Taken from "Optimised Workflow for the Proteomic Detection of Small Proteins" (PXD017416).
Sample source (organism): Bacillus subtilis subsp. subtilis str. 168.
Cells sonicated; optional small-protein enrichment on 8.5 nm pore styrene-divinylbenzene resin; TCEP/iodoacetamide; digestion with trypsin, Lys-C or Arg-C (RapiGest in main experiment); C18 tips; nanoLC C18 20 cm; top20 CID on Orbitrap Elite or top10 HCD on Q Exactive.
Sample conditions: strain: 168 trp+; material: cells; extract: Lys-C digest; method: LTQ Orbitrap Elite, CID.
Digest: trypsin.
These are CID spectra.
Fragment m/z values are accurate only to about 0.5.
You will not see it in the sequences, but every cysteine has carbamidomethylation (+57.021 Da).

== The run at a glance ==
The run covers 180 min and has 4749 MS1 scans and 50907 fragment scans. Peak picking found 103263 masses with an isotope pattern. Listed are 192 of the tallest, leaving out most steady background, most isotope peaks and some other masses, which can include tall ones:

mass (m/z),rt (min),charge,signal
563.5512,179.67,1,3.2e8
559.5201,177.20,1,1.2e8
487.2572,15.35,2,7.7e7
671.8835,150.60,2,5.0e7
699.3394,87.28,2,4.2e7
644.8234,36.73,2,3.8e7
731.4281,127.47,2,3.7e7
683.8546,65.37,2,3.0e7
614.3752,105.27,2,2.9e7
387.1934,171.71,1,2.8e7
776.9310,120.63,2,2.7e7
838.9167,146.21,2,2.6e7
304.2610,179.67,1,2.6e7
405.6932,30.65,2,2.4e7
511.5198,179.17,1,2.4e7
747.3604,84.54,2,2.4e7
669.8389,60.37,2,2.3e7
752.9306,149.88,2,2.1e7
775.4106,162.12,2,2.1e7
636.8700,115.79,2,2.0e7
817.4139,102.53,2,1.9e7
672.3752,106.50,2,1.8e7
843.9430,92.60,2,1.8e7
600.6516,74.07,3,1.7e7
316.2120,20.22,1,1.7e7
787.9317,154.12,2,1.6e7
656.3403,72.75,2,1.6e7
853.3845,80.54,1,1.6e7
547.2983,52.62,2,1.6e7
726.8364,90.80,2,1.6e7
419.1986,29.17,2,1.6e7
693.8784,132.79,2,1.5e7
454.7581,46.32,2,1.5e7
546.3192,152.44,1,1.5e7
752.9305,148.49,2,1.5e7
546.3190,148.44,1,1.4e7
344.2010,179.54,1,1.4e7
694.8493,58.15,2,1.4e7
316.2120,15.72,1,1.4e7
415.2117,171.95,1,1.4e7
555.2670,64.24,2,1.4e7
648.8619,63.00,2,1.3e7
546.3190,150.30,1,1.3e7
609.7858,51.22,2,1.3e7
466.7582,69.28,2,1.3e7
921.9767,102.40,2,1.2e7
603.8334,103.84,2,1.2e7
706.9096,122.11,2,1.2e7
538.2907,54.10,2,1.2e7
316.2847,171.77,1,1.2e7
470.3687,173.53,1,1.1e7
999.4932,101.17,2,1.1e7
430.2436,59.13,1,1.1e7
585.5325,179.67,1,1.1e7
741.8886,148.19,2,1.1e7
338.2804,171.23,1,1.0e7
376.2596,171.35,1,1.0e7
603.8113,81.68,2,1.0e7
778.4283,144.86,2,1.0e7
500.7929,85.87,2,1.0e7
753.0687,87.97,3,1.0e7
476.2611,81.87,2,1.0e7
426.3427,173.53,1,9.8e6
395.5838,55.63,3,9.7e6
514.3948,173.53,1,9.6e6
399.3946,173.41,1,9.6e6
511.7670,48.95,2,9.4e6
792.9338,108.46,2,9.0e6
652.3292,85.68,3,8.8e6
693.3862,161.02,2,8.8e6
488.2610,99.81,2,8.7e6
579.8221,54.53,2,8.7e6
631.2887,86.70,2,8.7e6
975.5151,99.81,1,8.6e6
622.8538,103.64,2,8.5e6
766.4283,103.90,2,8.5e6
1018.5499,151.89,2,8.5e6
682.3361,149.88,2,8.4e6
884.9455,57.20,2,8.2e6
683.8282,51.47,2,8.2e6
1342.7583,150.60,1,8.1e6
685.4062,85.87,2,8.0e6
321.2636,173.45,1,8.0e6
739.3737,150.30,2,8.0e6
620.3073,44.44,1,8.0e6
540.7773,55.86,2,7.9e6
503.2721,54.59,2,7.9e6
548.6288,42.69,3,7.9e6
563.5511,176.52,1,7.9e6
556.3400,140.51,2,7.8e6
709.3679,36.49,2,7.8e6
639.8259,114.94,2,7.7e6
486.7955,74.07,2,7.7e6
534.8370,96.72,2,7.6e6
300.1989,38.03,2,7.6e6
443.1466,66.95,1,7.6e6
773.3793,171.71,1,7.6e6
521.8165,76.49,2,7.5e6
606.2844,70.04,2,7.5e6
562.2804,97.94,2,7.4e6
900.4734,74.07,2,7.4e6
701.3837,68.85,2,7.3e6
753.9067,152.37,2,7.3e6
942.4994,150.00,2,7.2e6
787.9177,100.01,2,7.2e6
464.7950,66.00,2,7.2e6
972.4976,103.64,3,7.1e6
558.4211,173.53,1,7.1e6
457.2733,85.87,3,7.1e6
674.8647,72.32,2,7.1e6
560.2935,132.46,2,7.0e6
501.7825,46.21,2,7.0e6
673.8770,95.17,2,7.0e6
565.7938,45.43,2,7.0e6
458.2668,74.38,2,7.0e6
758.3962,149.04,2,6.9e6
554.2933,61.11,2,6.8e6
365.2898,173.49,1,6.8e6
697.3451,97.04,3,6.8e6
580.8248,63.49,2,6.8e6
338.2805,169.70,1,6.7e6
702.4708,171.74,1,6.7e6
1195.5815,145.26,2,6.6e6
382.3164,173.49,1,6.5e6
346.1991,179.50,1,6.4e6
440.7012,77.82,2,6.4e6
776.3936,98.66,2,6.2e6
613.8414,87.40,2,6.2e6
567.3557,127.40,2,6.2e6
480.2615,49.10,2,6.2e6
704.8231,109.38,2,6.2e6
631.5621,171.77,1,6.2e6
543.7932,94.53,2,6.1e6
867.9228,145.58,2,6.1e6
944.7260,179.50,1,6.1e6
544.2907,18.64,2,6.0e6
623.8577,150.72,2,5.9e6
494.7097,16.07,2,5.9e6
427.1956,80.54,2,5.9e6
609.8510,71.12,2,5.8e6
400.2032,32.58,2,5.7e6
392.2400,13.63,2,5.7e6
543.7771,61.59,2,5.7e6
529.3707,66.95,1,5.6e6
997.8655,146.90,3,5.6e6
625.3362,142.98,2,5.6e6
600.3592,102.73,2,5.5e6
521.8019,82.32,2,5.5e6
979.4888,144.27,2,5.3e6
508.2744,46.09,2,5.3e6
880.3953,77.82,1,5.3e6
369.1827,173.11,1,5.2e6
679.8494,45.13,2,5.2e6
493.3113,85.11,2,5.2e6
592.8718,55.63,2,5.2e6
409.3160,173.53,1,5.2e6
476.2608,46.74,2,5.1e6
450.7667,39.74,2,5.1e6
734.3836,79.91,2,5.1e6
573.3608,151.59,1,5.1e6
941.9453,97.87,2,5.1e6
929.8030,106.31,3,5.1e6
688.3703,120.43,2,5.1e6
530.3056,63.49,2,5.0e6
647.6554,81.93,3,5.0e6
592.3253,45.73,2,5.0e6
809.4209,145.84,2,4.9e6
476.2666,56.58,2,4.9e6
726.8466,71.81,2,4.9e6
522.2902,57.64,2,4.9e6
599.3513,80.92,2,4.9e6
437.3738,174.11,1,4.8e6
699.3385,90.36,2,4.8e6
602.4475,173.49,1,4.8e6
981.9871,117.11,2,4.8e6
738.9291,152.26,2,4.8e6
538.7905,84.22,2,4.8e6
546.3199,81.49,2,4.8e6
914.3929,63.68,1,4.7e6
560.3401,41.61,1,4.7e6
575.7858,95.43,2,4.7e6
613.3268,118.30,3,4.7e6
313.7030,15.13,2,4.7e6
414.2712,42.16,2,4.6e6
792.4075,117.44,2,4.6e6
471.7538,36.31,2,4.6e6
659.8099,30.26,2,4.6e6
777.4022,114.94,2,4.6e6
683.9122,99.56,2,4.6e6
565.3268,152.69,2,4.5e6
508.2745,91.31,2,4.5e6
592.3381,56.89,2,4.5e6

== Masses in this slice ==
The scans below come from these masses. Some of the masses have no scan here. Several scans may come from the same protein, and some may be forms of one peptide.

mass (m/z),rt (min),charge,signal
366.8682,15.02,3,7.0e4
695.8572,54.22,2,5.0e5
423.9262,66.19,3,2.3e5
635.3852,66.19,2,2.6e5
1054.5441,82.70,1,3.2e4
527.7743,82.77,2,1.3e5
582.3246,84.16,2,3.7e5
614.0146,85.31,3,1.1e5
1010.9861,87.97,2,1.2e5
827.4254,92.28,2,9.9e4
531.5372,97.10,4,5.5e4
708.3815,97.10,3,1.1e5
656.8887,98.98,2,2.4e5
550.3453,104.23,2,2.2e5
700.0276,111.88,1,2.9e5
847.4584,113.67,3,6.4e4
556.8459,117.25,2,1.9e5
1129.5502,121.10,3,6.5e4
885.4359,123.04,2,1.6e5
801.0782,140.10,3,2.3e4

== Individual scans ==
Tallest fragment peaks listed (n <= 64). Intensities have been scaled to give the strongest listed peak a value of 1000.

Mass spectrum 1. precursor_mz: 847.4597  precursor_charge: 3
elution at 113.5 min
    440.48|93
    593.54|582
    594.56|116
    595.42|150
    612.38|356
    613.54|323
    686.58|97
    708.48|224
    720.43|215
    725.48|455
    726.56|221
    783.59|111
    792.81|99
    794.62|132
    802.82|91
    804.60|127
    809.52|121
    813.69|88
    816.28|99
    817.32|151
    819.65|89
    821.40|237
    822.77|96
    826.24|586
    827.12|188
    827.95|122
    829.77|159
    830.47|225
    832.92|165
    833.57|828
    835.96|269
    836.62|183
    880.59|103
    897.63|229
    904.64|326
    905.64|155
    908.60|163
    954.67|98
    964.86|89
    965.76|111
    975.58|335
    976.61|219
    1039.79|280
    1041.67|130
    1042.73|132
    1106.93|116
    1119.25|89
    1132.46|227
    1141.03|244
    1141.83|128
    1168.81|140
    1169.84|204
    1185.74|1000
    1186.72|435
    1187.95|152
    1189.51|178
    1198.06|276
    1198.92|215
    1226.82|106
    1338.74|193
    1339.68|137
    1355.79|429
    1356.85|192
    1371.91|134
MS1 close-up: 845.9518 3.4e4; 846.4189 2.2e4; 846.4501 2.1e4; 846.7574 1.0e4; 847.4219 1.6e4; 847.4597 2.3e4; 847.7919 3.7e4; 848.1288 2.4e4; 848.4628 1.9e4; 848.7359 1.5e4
Top candidate: [Carbamyl]-REVAIITAGSQGEPLAALTRMANK 0.75
Ions assigned:
- y11++, 593.54
- b5-NH3, 595.42
- b5, 612.38
- y13++, 686.58
- b6-NH3, 708.48
- y6, 720.43
- b6, 725.48
- b6 iso1, 726.56
- b15++, 783.59
- b7-NH3, 809.52
- y16++, 822.77
- y7, 833.57
- b8-NH3, 880.59
- b8, 897.63
- y8, 904.64
- y8 iso1, 905.64
- y18++, 908.60
- b9, 954.67
- y9, 975.58
- y9 iso1, 976.61
- b20++, 1039.79
- b10, 1041.67
- y22++, 1106.93
- y11, 1185.74
- y11 iso1, 1186.72
- b12, 1226.82
- b13, 1355.79
- b13 iso1, 1356.85
- y13, 1371.91

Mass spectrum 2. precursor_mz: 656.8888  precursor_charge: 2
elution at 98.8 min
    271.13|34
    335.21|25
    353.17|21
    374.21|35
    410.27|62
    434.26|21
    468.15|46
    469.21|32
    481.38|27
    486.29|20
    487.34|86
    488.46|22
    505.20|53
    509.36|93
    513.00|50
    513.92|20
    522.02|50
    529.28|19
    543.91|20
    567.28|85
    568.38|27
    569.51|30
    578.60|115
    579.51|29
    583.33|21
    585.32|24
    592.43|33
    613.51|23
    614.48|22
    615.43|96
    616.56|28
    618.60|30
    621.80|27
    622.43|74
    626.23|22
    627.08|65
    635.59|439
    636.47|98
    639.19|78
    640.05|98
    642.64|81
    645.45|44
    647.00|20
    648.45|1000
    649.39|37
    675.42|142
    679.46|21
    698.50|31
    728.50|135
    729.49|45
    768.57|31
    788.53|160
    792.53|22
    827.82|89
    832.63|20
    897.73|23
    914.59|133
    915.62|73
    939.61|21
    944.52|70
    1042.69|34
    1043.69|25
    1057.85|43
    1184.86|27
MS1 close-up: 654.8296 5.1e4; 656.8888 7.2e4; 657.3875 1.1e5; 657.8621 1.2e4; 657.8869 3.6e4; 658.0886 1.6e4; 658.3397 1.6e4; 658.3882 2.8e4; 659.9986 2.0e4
Top candidate: [Carbamyl]-NLQSVLQLARK 0.90
Ions assigned:
- b2, 271.13
- y3, 374.21
- b4-H2O, 468.15
- b4, 486.29
- y4, 487.34
- y4 iso1, 488.46
- b5-H2O, 567.28
- y10++, 578.60
- b5, 585.32
- y5, 615.43
- y5 iso1, 616.56
- b6, 698.50
- y6, 728.50
- y6 iso1, 729.49
- y8, 914.59
- y8 iso1, 915.62
- b8, 939.61
- y9, 1042.69
- y9 iso1, 1043.69

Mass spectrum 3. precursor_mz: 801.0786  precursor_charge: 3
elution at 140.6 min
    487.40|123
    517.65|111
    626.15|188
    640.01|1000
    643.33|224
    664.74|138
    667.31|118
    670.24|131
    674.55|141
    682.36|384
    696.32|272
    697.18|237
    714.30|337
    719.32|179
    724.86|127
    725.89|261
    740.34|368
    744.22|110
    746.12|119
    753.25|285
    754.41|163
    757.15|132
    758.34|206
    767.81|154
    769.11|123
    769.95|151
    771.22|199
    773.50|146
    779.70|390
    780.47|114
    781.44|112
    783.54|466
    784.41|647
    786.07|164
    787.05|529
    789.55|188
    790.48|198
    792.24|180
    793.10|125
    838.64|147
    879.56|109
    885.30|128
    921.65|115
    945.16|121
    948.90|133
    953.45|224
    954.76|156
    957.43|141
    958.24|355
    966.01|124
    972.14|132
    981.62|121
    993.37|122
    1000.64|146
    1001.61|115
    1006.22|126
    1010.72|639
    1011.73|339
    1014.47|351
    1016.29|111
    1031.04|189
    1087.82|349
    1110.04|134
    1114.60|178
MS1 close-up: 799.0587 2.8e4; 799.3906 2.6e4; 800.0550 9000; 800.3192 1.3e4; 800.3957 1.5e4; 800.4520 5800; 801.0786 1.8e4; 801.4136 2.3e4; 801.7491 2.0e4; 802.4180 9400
Top candidate: [Carbamyl]-AIFLTHGHDENIGGVFYLLNK 0.85
Ions assigned:
- y4, 487.40
- b11++, 640.01
- b13++, 724.86
- b7, 783.54
- y15++, 838.64
- y8, 953.45
- b17++, 958.24
- y9, 1010.72
- y9 iso1, 1011.73
- y18++ or b18++, 1014.47
- y19++, 1087.82

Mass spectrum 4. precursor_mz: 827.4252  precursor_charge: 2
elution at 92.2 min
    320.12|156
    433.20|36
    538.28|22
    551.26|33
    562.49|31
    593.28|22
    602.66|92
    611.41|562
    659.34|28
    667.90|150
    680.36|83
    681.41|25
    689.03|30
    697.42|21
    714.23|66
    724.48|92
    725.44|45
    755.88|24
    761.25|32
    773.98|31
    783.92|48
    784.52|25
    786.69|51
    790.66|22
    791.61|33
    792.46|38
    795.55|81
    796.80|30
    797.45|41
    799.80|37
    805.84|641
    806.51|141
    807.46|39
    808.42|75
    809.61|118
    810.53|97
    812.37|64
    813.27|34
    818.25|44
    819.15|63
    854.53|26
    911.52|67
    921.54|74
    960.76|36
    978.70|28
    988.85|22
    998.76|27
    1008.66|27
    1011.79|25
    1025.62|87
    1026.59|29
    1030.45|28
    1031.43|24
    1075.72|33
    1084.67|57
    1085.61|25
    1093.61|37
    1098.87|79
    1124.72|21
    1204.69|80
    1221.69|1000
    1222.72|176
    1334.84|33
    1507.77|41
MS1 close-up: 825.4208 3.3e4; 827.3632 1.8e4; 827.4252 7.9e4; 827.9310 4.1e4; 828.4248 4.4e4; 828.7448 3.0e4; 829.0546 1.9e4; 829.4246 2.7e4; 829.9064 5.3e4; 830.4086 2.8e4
Top candidate: [Carbamyl]-YLIPVNGEYRMQK 0.85
Ions assigned:
- b2, 320.12
- b3, 433.20
- y4, 562.49
- y10-H2O++, 602.66
- y10++ or b5-H2O, 611.41
- y11++, 667.90
- y12++, 724.48
- y6, 854.53
- y8-NH3, 1008.66
- y8, 1025.62
- y8 iso1, 1026.59
- b9-NH3, 1075.72
- y9, 1124.72
- y10-NH3, 1204.69
- y10, 1221.69
- y10 iso1, 1222.72
- y11, 1334.84
- b12, 1507.77

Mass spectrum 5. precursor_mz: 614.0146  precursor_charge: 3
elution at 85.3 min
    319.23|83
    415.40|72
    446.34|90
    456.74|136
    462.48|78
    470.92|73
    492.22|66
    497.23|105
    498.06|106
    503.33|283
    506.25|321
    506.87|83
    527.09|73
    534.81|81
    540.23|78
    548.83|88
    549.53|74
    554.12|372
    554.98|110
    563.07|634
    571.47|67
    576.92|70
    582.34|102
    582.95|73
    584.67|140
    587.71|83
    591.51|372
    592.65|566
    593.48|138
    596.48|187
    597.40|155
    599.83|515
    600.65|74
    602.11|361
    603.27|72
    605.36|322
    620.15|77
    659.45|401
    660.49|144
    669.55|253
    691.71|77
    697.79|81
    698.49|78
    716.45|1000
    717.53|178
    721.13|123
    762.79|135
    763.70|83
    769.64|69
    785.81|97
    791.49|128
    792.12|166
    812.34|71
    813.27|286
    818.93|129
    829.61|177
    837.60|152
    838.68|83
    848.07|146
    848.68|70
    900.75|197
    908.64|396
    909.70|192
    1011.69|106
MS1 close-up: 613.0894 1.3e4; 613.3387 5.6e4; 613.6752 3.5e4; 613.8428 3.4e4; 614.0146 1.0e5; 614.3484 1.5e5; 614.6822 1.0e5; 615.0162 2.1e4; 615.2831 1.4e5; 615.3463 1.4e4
Top candidate: NTENVRIIALGGVGEIGK 0.99
Ions assigned:
- y9++, 415.40
- y4, 446.34
- b8++, 470.92
- y5, 503.33
- b9++, 506.25
- b5-H2O, 540.23
- b10-H2O++, 554.12
- b10++, 563.07
- b11-H2O++, 582.34
- b11++, 591.51
- b12++, 620.15
- y7, 659.45
- y7 iso1, 660.49
- b13++, 669.55
- y14++, 691.71
- y8, 716.45
- y8 iso1, 717.53
- b15++, 762.79
- y16++, 813.27
- b16++, 818.93
- y9, 829.61
- b9, 1011.69

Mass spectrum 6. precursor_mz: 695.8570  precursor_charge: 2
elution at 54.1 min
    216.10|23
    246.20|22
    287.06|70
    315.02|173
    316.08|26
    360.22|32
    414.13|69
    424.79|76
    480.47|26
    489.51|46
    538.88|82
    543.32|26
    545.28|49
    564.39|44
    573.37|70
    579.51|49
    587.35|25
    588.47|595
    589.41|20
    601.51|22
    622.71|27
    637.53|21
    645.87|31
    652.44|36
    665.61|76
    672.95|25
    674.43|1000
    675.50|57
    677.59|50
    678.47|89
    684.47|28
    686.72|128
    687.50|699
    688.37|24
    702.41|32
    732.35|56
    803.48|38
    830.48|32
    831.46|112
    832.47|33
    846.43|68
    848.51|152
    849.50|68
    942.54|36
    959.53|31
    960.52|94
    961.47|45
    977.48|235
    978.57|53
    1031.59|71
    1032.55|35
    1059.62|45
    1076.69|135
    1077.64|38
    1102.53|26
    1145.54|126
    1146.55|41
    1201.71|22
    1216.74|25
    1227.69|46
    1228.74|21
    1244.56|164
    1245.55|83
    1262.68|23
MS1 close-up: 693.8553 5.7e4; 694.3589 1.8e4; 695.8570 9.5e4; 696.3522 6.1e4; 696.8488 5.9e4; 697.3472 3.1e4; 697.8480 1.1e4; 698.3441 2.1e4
Top candidate: [Carbamyl]-GDVVEFRGQNVK 0.90
Ions assigned:
- b2, 216.10
- y2, 246.20
- a3, 287.06
- b3, 315.02
- y3, 360.22
- b4, 414.13
- y7++, 424.79
- y9++, 538.88
- b5, 543.32
- y5, 545.28
- y10++, 588.47
- y11++, 645.87
- y6-NH3, 684.47
- p-H2O++, 686.72
- y7-H2O, 830.48
- y7-NH3, 831.46
- y7-NH3 iso1, 832.47
- b7, 846.43
- y7, 848.51
- y7 iso1, 849.50
- y8-H2O, 959.53
- y8-NH3, 960.52
- y8-NH3 iso1, 961.47
- y8, 977.48
- y8 iso1, 978.57
- b9, 1031.59
- b9 iso1, 1032.55
- y9-NH3, 1059.62
- y9, 1076.69
- y9 iso1, 1077.64
- b10, 1145.54
- b10 iso1, 1146.55
- b11, 1244.56
- b11 iso1, 1245.55

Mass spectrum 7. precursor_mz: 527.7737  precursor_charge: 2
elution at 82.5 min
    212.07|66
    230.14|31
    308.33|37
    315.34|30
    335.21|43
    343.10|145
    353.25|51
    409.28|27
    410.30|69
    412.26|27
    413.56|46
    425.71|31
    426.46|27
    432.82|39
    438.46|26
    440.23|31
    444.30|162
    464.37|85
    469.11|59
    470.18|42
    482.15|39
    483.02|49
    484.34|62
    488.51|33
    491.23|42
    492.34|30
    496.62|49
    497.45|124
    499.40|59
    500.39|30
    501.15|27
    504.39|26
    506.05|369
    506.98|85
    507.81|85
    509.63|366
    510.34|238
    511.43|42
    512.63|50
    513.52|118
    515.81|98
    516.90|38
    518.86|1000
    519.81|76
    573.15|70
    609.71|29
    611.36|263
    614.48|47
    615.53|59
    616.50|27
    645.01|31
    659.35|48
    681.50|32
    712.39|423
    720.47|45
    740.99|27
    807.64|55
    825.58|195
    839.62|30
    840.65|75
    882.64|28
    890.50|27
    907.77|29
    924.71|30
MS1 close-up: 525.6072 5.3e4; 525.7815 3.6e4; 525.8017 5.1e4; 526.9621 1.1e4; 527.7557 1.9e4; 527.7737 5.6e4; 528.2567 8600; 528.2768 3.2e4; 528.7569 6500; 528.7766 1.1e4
Top candidate: [Carbamyl]-SVITFESTK 0.85
Ions assigned:
- b2-H2O, 212.07
- a3, 315.34
- y3, 335.21
- b3, 343.10
- b4, 444.30
- y4, 464.37
- p-H2O++, 518.86
- y5, 611.36
- y6, 712.39
- b6, 720.47
- y7, 825.58
- b8-H2O, 890.50

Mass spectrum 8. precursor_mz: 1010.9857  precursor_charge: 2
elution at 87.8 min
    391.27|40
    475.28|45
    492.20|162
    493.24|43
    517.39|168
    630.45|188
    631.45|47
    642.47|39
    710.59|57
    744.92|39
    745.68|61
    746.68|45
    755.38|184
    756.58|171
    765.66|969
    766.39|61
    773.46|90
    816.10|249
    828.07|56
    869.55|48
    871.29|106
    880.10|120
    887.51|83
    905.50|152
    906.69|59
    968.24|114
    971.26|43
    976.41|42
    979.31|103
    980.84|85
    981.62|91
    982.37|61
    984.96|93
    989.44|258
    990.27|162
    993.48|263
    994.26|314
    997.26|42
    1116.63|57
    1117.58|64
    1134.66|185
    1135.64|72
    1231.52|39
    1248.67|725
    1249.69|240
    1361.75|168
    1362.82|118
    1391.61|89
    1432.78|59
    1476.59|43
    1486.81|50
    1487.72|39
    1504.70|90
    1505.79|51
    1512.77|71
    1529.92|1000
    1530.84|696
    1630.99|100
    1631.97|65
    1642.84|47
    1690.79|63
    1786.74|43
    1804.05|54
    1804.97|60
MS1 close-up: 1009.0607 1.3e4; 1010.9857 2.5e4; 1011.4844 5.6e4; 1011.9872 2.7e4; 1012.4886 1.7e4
Top candidate: FDQTPALNQTCDIGEIAK 0.99
Ions assigned:
- b3, 391.27
- b4-NH3, 475.28
- b4, 492.20
- b4 iso1, 493.24
- y5, 517.39
- y6, 630.45
- y6 iso1, 631.45
- b6-H2O, 642.47
- b7-H2O, 755.38
- y14++, 765.66
- b7, 773.46
- y15++, 816.10
- b8-H2O, 869.55
- y16++, 880.10
- b8, 887.51
- y8, 905.50
- y8 iso1, 906.69
- y9-NH3, 989.44
- y9-NH3 iso1, 990.27
- y10-NH3, 1117.58
- y10, 1134.66
- y10 iso1, 1135.64
- y11, 1248.67
- y11 iso1, 1249.69
- y12, 1361.75
- y12 iso1, 1362.82
- b12, 1391.61
- y13, 1432.78
- b13-H2O, 1486.81
- b13, 1504.70
- b13 iso1, 1505.79
- y14-NH3, 1512.77
- y14, 1529.92
- y14 iso1, 1530.84
- y15, 1630.99
- y15 iso1, 1631.97
- b15, 1690.79
- b16-NH3, 1786.74
- b16, 1804.05
- b16 iso1, 1804.97

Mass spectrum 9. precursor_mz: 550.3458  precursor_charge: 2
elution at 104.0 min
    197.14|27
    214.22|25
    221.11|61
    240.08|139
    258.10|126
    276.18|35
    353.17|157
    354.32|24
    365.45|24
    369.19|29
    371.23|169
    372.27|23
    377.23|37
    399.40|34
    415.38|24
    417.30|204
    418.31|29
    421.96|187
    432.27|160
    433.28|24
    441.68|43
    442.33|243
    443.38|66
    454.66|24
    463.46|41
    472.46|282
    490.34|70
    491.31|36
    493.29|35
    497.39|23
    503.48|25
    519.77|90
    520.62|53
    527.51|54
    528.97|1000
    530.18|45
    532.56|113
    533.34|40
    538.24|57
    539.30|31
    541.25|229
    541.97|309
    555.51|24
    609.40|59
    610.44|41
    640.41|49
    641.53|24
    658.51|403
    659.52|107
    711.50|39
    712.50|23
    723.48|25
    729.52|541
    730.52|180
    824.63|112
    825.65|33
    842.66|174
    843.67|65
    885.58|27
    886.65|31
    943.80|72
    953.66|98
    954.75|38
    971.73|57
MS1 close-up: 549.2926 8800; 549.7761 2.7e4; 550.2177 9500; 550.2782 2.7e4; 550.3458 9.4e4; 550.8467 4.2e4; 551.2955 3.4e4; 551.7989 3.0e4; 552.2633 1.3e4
Top candidate: [Carbamyl]-LTLALLREK 0.85
Ions assigned:
- b2-H2O, 240.08
- b2, 258.10
- y2, 276.18
- b3-H2O, 353.17
- b3, 371.23
- b3 iso1, 372.27
- y3-NH3, 415.38
- y7++, 421.96
- y3, 432.27
- y3 iso1, 433.28
- b4, 442.33
- b4 iso1, 443.38
- y8++, 472.46
- p-H2O++, 541.25
- b5, 555.51
- y5, 658.51
- y5 iso1, 659.52
- y6-H2O, 711.50
- y6, 729.52
- y6 iso1, 730.52
- b7, 824.63
- y7, 842.66
- y7 iso1, 843.67
- y8, 943.80
- b8, 953.66
- b8 iso1, 954.75

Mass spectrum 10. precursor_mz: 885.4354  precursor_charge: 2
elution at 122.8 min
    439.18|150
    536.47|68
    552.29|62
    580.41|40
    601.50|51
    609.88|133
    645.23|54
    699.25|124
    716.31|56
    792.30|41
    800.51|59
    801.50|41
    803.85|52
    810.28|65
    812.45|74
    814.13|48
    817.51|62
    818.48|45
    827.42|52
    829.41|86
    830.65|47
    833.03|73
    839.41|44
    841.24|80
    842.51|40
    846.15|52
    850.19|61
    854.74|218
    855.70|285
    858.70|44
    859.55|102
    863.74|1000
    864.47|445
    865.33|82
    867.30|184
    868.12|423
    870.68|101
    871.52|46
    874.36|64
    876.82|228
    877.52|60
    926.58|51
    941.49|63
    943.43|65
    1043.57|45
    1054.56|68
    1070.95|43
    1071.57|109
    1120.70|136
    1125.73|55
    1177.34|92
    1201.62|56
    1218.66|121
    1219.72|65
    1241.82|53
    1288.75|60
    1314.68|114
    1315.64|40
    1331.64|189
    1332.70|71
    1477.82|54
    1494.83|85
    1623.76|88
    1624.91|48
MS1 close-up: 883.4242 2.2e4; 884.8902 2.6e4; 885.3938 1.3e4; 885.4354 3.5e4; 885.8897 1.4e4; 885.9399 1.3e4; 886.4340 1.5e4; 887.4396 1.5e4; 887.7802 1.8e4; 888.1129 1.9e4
Top candidate: [Carbamyl]-QAMRDALNQFLYEK 0.60
Ions assigned:
- y3, 439.18
- y4, 552.29
- b10++, 609.88
- b5, 645.23
- b6-NH3 or y5, 699.25
- b6, 716.31
- y6, 827.42
- b7, 829.41
- y7, 941.49
- b8, 943.43
- a9, 1043.57
- b9, 1071.57
- y9, 1125.73
- b10-NH3, 1201.62
- b10, 1218.66
- b10 iso1, 1219.72
- b11-NH3, 1314.68
- b11-NH3 iso1, 1315.64
- b11, 1331.64
- b11 iso1, 1332.70
- b12-NH3, 1477.82
- b12, 1494.83
- b13, 1623.76
- b13 iso1, 1624.91

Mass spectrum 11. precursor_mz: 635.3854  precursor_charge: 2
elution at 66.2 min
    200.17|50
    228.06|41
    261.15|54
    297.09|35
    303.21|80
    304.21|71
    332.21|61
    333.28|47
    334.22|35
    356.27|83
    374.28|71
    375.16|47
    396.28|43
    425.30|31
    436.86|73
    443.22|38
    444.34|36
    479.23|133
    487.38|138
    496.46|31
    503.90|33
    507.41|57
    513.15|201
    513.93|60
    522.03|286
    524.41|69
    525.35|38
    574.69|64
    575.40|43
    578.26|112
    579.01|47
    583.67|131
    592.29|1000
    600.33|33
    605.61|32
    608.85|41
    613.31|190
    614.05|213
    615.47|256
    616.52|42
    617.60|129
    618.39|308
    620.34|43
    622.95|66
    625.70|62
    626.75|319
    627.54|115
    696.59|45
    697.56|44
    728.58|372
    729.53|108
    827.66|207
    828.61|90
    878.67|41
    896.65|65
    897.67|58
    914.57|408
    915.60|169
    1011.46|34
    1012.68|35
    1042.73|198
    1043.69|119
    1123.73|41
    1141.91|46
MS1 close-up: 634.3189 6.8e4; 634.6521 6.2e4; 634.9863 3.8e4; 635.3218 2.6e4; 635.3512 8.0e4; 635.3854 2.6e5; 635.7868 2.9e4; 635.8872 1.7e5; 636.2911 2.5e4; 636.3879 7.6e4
Compared with scan 2, this peptide measures about 43.01 Da lighter. The peaks in common include that scan's y3, y4, y5, y6, y8 and y9. Shifted by that mass: scan 2's b2 to 228.06, b4 to 443.22.
Top candidate: NLQSVLQLARK 0.99
Ions assigned:
- a2, 200.17
- b2, 228.06
- y2, 303.21
- b3, 356.27
- y3, 374.28
- b4-H2O, 425.30
- b4, 443.22
- y4, 487.38
- y9++, 522.03
- b5-H2O, 524.41
- y5, 615.47
- y5 iso1, 616.52
- p-H2O++, 626.75
- y6, 728.58
- y6 iso1, 729.53
- y7, 827.66
- y7 iso1, 828.61
- b8-H2O, 878.67
- y8, 914.57
- y8 iso1, 915.60
- y9, 1042.73
- y9 iso1, 1043.69
- b10, 1123.73

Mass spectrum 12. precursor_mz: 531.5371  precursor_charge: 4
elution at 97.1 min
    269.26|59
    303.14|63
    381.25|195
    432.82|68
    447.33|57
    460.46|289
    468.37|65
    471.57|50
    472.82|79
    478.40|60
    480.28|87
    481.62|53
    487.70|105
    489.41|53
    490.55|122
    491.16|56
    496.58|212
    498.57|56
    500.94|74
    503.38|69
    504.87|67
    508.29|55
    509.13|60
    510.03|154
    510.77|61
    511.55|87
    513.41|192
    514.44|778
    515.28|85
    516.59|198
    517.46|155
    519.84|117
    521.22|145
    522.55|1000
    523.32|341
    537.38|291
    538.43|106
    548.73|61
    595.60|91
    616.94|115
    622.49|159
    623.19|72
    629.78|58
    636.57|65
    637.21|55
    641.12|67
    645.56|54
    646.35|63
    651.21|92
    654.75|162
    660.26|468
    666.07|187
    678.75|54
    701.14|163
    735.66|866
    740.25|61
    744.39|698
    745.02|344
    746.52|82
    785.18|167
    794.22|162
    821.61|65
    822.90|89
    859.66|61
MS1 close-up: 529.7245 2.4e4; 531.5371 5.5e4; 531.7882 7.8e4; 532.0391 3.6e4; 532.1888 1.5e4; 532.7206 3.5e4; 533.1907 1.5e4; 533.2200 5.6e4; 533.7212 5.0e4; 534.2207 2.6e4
Top candidate: VSFFRTIHSIPDSVGVSFK 0.99
Ions assigned:
- y3, 381.25
- y9++, 468.37
- y4, 480.28
- y14+++ or b13+++, 496.58
- y5, 537.38
- b12++, 701.14
- b13++ or y14++, 744.39
- b14++, 794.22
- b15++, 822.90

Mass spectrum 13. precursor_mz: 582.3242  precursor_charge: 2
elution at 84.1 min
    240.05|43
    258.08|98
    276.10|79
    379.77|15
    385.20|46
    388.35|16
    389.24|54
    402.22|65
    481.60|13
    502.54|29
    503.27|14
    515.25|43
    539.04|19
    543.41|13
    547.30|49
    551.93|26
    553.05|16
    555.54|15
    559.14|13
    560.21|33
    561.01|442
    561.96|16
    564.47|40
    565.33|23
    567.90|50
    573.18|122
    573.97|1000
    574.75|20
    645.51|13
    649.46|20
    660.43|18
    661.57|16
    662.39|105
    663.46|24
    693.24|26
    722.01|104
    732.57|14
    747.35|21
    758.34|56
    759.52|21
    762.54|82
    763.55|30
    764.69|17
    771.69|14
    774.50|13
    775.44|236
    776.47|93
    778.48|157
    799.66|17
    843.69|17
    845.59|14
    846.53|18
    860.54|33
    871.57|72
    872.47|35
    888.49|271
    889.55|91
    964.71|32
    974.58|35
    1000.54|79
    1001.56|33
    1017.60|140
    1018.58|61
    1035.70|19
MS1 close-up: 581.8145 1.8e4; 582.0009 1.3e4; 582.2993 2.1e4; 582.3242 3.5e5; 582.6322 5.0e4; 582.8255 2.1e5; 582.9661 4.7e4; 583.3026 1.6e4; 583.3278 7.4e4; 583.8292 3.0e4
Top candidate: [Carbamyl]-RSDIFLIEK 0.85
Ions assigned:
- y2-H2O or b4++, 258.08
- y2, 276.10
- b3-NH3, 385.20
- y3, 389.24
- b3, 402.22
- b4, 515.25
- p-H2O++, 573.18
- y5, 649.46
- b5, 662.39
- b5 iso1, 663.46
- b6-NH3, 758.34
- b6-NH3 iso1, 759.52
- y6, 762.54
- y6 iso1, 763.55
- b6, 775.44
- b6 iso1, 776.47
- b7-NH3, 871.57
- b7-NH3 iso1, 872.47
- b7, 888.49
- b7 iso1, 889.55
- y8, 964.71
- b8-NH3, 1000.54
- b8-NH3 iso1, 1001.56
- b8, 1017.60
- b8 iso1, 1018.58

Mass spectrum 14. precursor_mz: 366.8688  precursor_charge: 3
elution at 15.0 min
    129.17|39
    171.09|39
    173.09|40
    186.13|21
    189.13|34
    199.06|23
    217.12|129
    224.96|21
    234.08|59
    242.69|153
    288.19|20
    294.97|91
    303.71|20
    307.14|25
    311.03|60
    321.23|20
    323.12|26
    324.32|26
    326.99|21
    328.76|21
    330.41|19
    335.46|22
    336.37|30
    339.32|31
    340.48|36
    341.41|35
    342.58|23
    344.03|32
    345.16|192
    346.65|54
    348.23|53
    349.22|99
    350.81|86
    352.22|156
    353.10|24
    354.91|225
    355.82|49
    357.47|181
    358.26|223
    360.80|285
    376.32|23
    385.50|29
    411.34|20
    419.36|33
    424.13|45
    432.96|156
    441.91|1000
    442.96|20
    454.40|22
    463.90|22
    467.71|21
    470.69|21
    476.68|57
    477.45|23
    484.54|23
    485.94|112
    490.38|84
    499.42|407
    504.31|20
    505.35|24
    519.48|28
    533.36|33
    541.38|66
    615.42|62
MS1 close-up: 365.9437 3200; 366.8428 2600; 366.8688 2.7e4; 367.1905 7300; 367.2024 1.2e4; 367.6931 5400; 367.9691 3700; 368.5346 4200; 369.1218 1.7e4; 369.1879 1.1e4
Top candidate: TDLREIHSK 0.99
Ions assigned:
- b2, 217.12
- y4++, 242.69
- y7+++, 294.97
- y7-H2O++ or b7++, 432.96
- y7++, 441.91
- y8-H2O++, 490.38
- y8++, 499.42
- b5, 615.42

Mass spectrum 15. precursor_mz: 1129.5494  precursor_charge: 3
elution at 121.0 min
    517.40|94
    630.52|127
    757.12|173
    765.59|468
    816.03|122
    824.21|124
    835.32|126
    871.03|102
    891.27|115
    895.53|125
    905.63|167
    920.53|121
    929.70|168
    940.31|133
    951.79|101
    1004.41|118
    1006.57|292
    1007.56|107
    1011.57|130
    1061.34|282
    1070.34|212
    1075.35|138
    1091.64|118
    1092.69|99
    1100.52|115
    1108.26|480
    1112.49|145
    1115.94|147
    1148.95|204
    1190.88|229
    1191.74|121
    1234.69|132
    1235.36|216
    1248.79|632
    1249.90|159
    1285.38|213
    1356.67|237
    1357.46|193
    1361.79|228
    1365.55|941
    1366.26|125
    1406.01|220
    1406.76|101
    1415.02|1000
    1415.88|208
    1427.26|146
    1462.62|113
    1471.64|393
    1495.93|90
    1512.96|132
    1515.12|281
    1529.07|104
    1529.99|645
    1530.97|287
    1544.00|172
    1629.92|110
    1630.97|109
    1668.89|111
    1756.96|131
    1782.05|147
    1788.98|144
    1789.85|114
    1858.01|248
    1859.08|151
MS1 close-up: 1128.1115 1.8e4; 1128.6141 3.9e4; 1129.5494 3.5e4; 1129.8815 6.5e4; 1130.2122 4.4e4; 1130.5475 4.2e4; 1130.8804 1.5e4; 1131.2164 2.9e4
Compared with scan 8, the neutral mass is about 1365.67 Da heavier. Recurring here: scan 8's y5, y6, y8, y11, y12, y14, y14++ and y15++. Moved by the same mass: that scan's b3 to 1756.96 (b16 here), b4 to 1858.01 (b17 here).
Top candidate: TSLGSIVCTGDFKFDQTPALNQTCDIGEIAK 0.99
Ions assigned:
- y5, 517.40
- y6, 630.52
- y14++, 765.59
- y15++, 816.03
- y8, 905.63
- b17-H2O++, 920.53
- b17++, 929.70
- y9, 1006.57
- y9 iso1, 1007.56
- b20++, 1070.34
- y19++, 1075.35
- b11, 1091.64
- b11 iso1, 1092.69
- y20++, 1148.95
- y22++, 1234.69
- y11, 1248.79
- y11 iso1, 1249.90
- y23++, 1285.38
- y12, 1361.79
- y24++, 1365.55
- y25++, 1415.02
- y26++, 1471.64
- b14-H2O, 1495.93
- y27++, 1515.12
- b28++, 1529.07
- y14, 1529.99
- y14 iso1, 1530.97
- b16, 1756.96
- b17, 1858.01
- b17 iso1, 1859.08

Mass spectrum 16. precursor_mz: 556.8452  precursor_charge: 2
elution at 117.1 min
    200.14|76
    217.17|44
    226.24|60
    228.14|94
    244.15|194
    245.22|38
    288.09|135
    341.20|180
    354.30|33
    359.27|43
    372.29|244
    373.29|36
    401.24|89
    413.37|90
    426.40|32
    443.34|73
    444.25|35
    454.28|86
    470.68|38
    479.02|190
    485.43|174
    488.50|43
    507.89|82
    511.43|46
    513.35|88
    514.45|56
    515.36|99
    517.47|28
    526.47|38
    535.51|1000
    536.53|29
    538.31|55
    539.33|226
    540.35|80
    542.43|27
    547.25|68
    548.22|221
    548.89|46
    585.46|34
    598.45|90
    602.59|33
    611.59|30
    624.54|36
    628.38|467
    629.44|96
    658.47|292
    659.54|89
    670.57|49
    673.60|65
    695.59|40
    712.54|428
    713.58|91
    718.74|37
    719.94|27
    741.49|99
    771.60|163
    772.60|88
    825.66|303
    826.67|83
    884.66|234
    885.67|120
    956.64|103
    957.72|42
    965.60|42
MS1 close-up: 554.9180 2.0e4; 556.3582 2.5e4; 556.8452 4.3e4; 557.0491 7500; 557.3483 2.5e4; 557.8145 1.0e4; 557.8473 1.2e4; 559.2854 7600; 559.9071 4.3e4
Top candidate: [Carbamyl]-LMINLLKPK 0.90
Ions assigned:
- y2-H2O, 226.24
- y2, 244.15
- b2, 288.09
- y3-H2O, 354.30
- y3, 372.29
- b3, 401.24
- y7++, 413.37
- y8++, 479.02
- y4, 485.43
- b4, 515.36
- p-H2O++, 548.22
- y5, 598.45
- b5, 628.38
- b5 iso1, 629.44
- y6, 712.54
- y6 iso1, 713.58
- b6, 741.49
- y7, 825.66
- y7 iso1, 826.67
- y8, 956.64
- y8 iso1, 957.72

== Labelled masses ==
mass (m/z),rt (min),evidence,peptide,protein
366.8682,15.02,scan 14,TDLREIHSK,rnjB
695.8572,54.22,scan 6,[Carbamyl]-GDVVEFRGQNVK,rnjB
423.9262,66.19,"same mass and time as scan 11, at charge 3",NLQSVLQLARK,rnjB
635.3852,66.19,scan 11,NLQSVLQLARK,rnjB
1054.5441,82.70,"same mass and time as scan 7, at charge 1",[Carbamyl]-SVITFESTK,rnjB
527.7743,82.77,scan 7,[Carbamyl]-SVITFESTK,rnjB
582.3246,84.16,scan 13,[Carbamyl]-RSDIFLIEK,rnjB
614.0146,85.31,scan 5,NTENVRIIALGGVGEIGK,rnjB
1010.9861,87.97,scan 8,FDQTPALNQTCDIGEIAK,rnjB
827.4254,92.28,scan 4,[Carbamyl]-YLIPVNGEYRMQK,rnjB
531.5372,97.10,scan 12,VSFFRTIHSIPDSVGVSFK,rnjB
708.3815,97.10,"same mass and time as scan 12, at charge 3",VSFFRTIHSIPDSVGVSFK,rnjB
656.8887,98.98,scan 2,[Carbamyl]-NLQSVLQLARK,rnjB
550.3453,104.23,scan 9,[Carbamyl]-LTLALLREK,rnjB
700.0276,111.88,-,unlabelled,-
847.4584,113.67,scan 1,[Carbamyl]-REVAIITAGSQGEPLAALTRMANK (uncertain),"rnjB, if the peptide is right"
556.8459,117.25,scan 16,[Carbamyl]-LMINLLKPK,rnjB
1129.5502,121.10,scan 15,TSLGSIVCTGDFKFDQTPALNQTCDIGEIAK,rnjB
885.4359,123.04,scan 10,[Carbamyl]-QAMRDALNQFLYEK (uncertain),"rnjB, if the peptide is right"
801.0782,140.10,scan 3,[Carbamyl]-AIFLTHGHDENIGGVFYLLNK,rnjB

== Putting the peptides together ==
- Scans 2, 3, 4, 5, 6, 7, 8, 9, 11, 12, 13, 14, 15 and 16: 13 peptides of Ribonuclease J2 (rnjB, O31760). These scans cover residues 5-22, 69-89, 99-107, 117-184, 259-269, 376-397 and 410-430 of its 555 residues. Scans 1 and 10 may belong here too.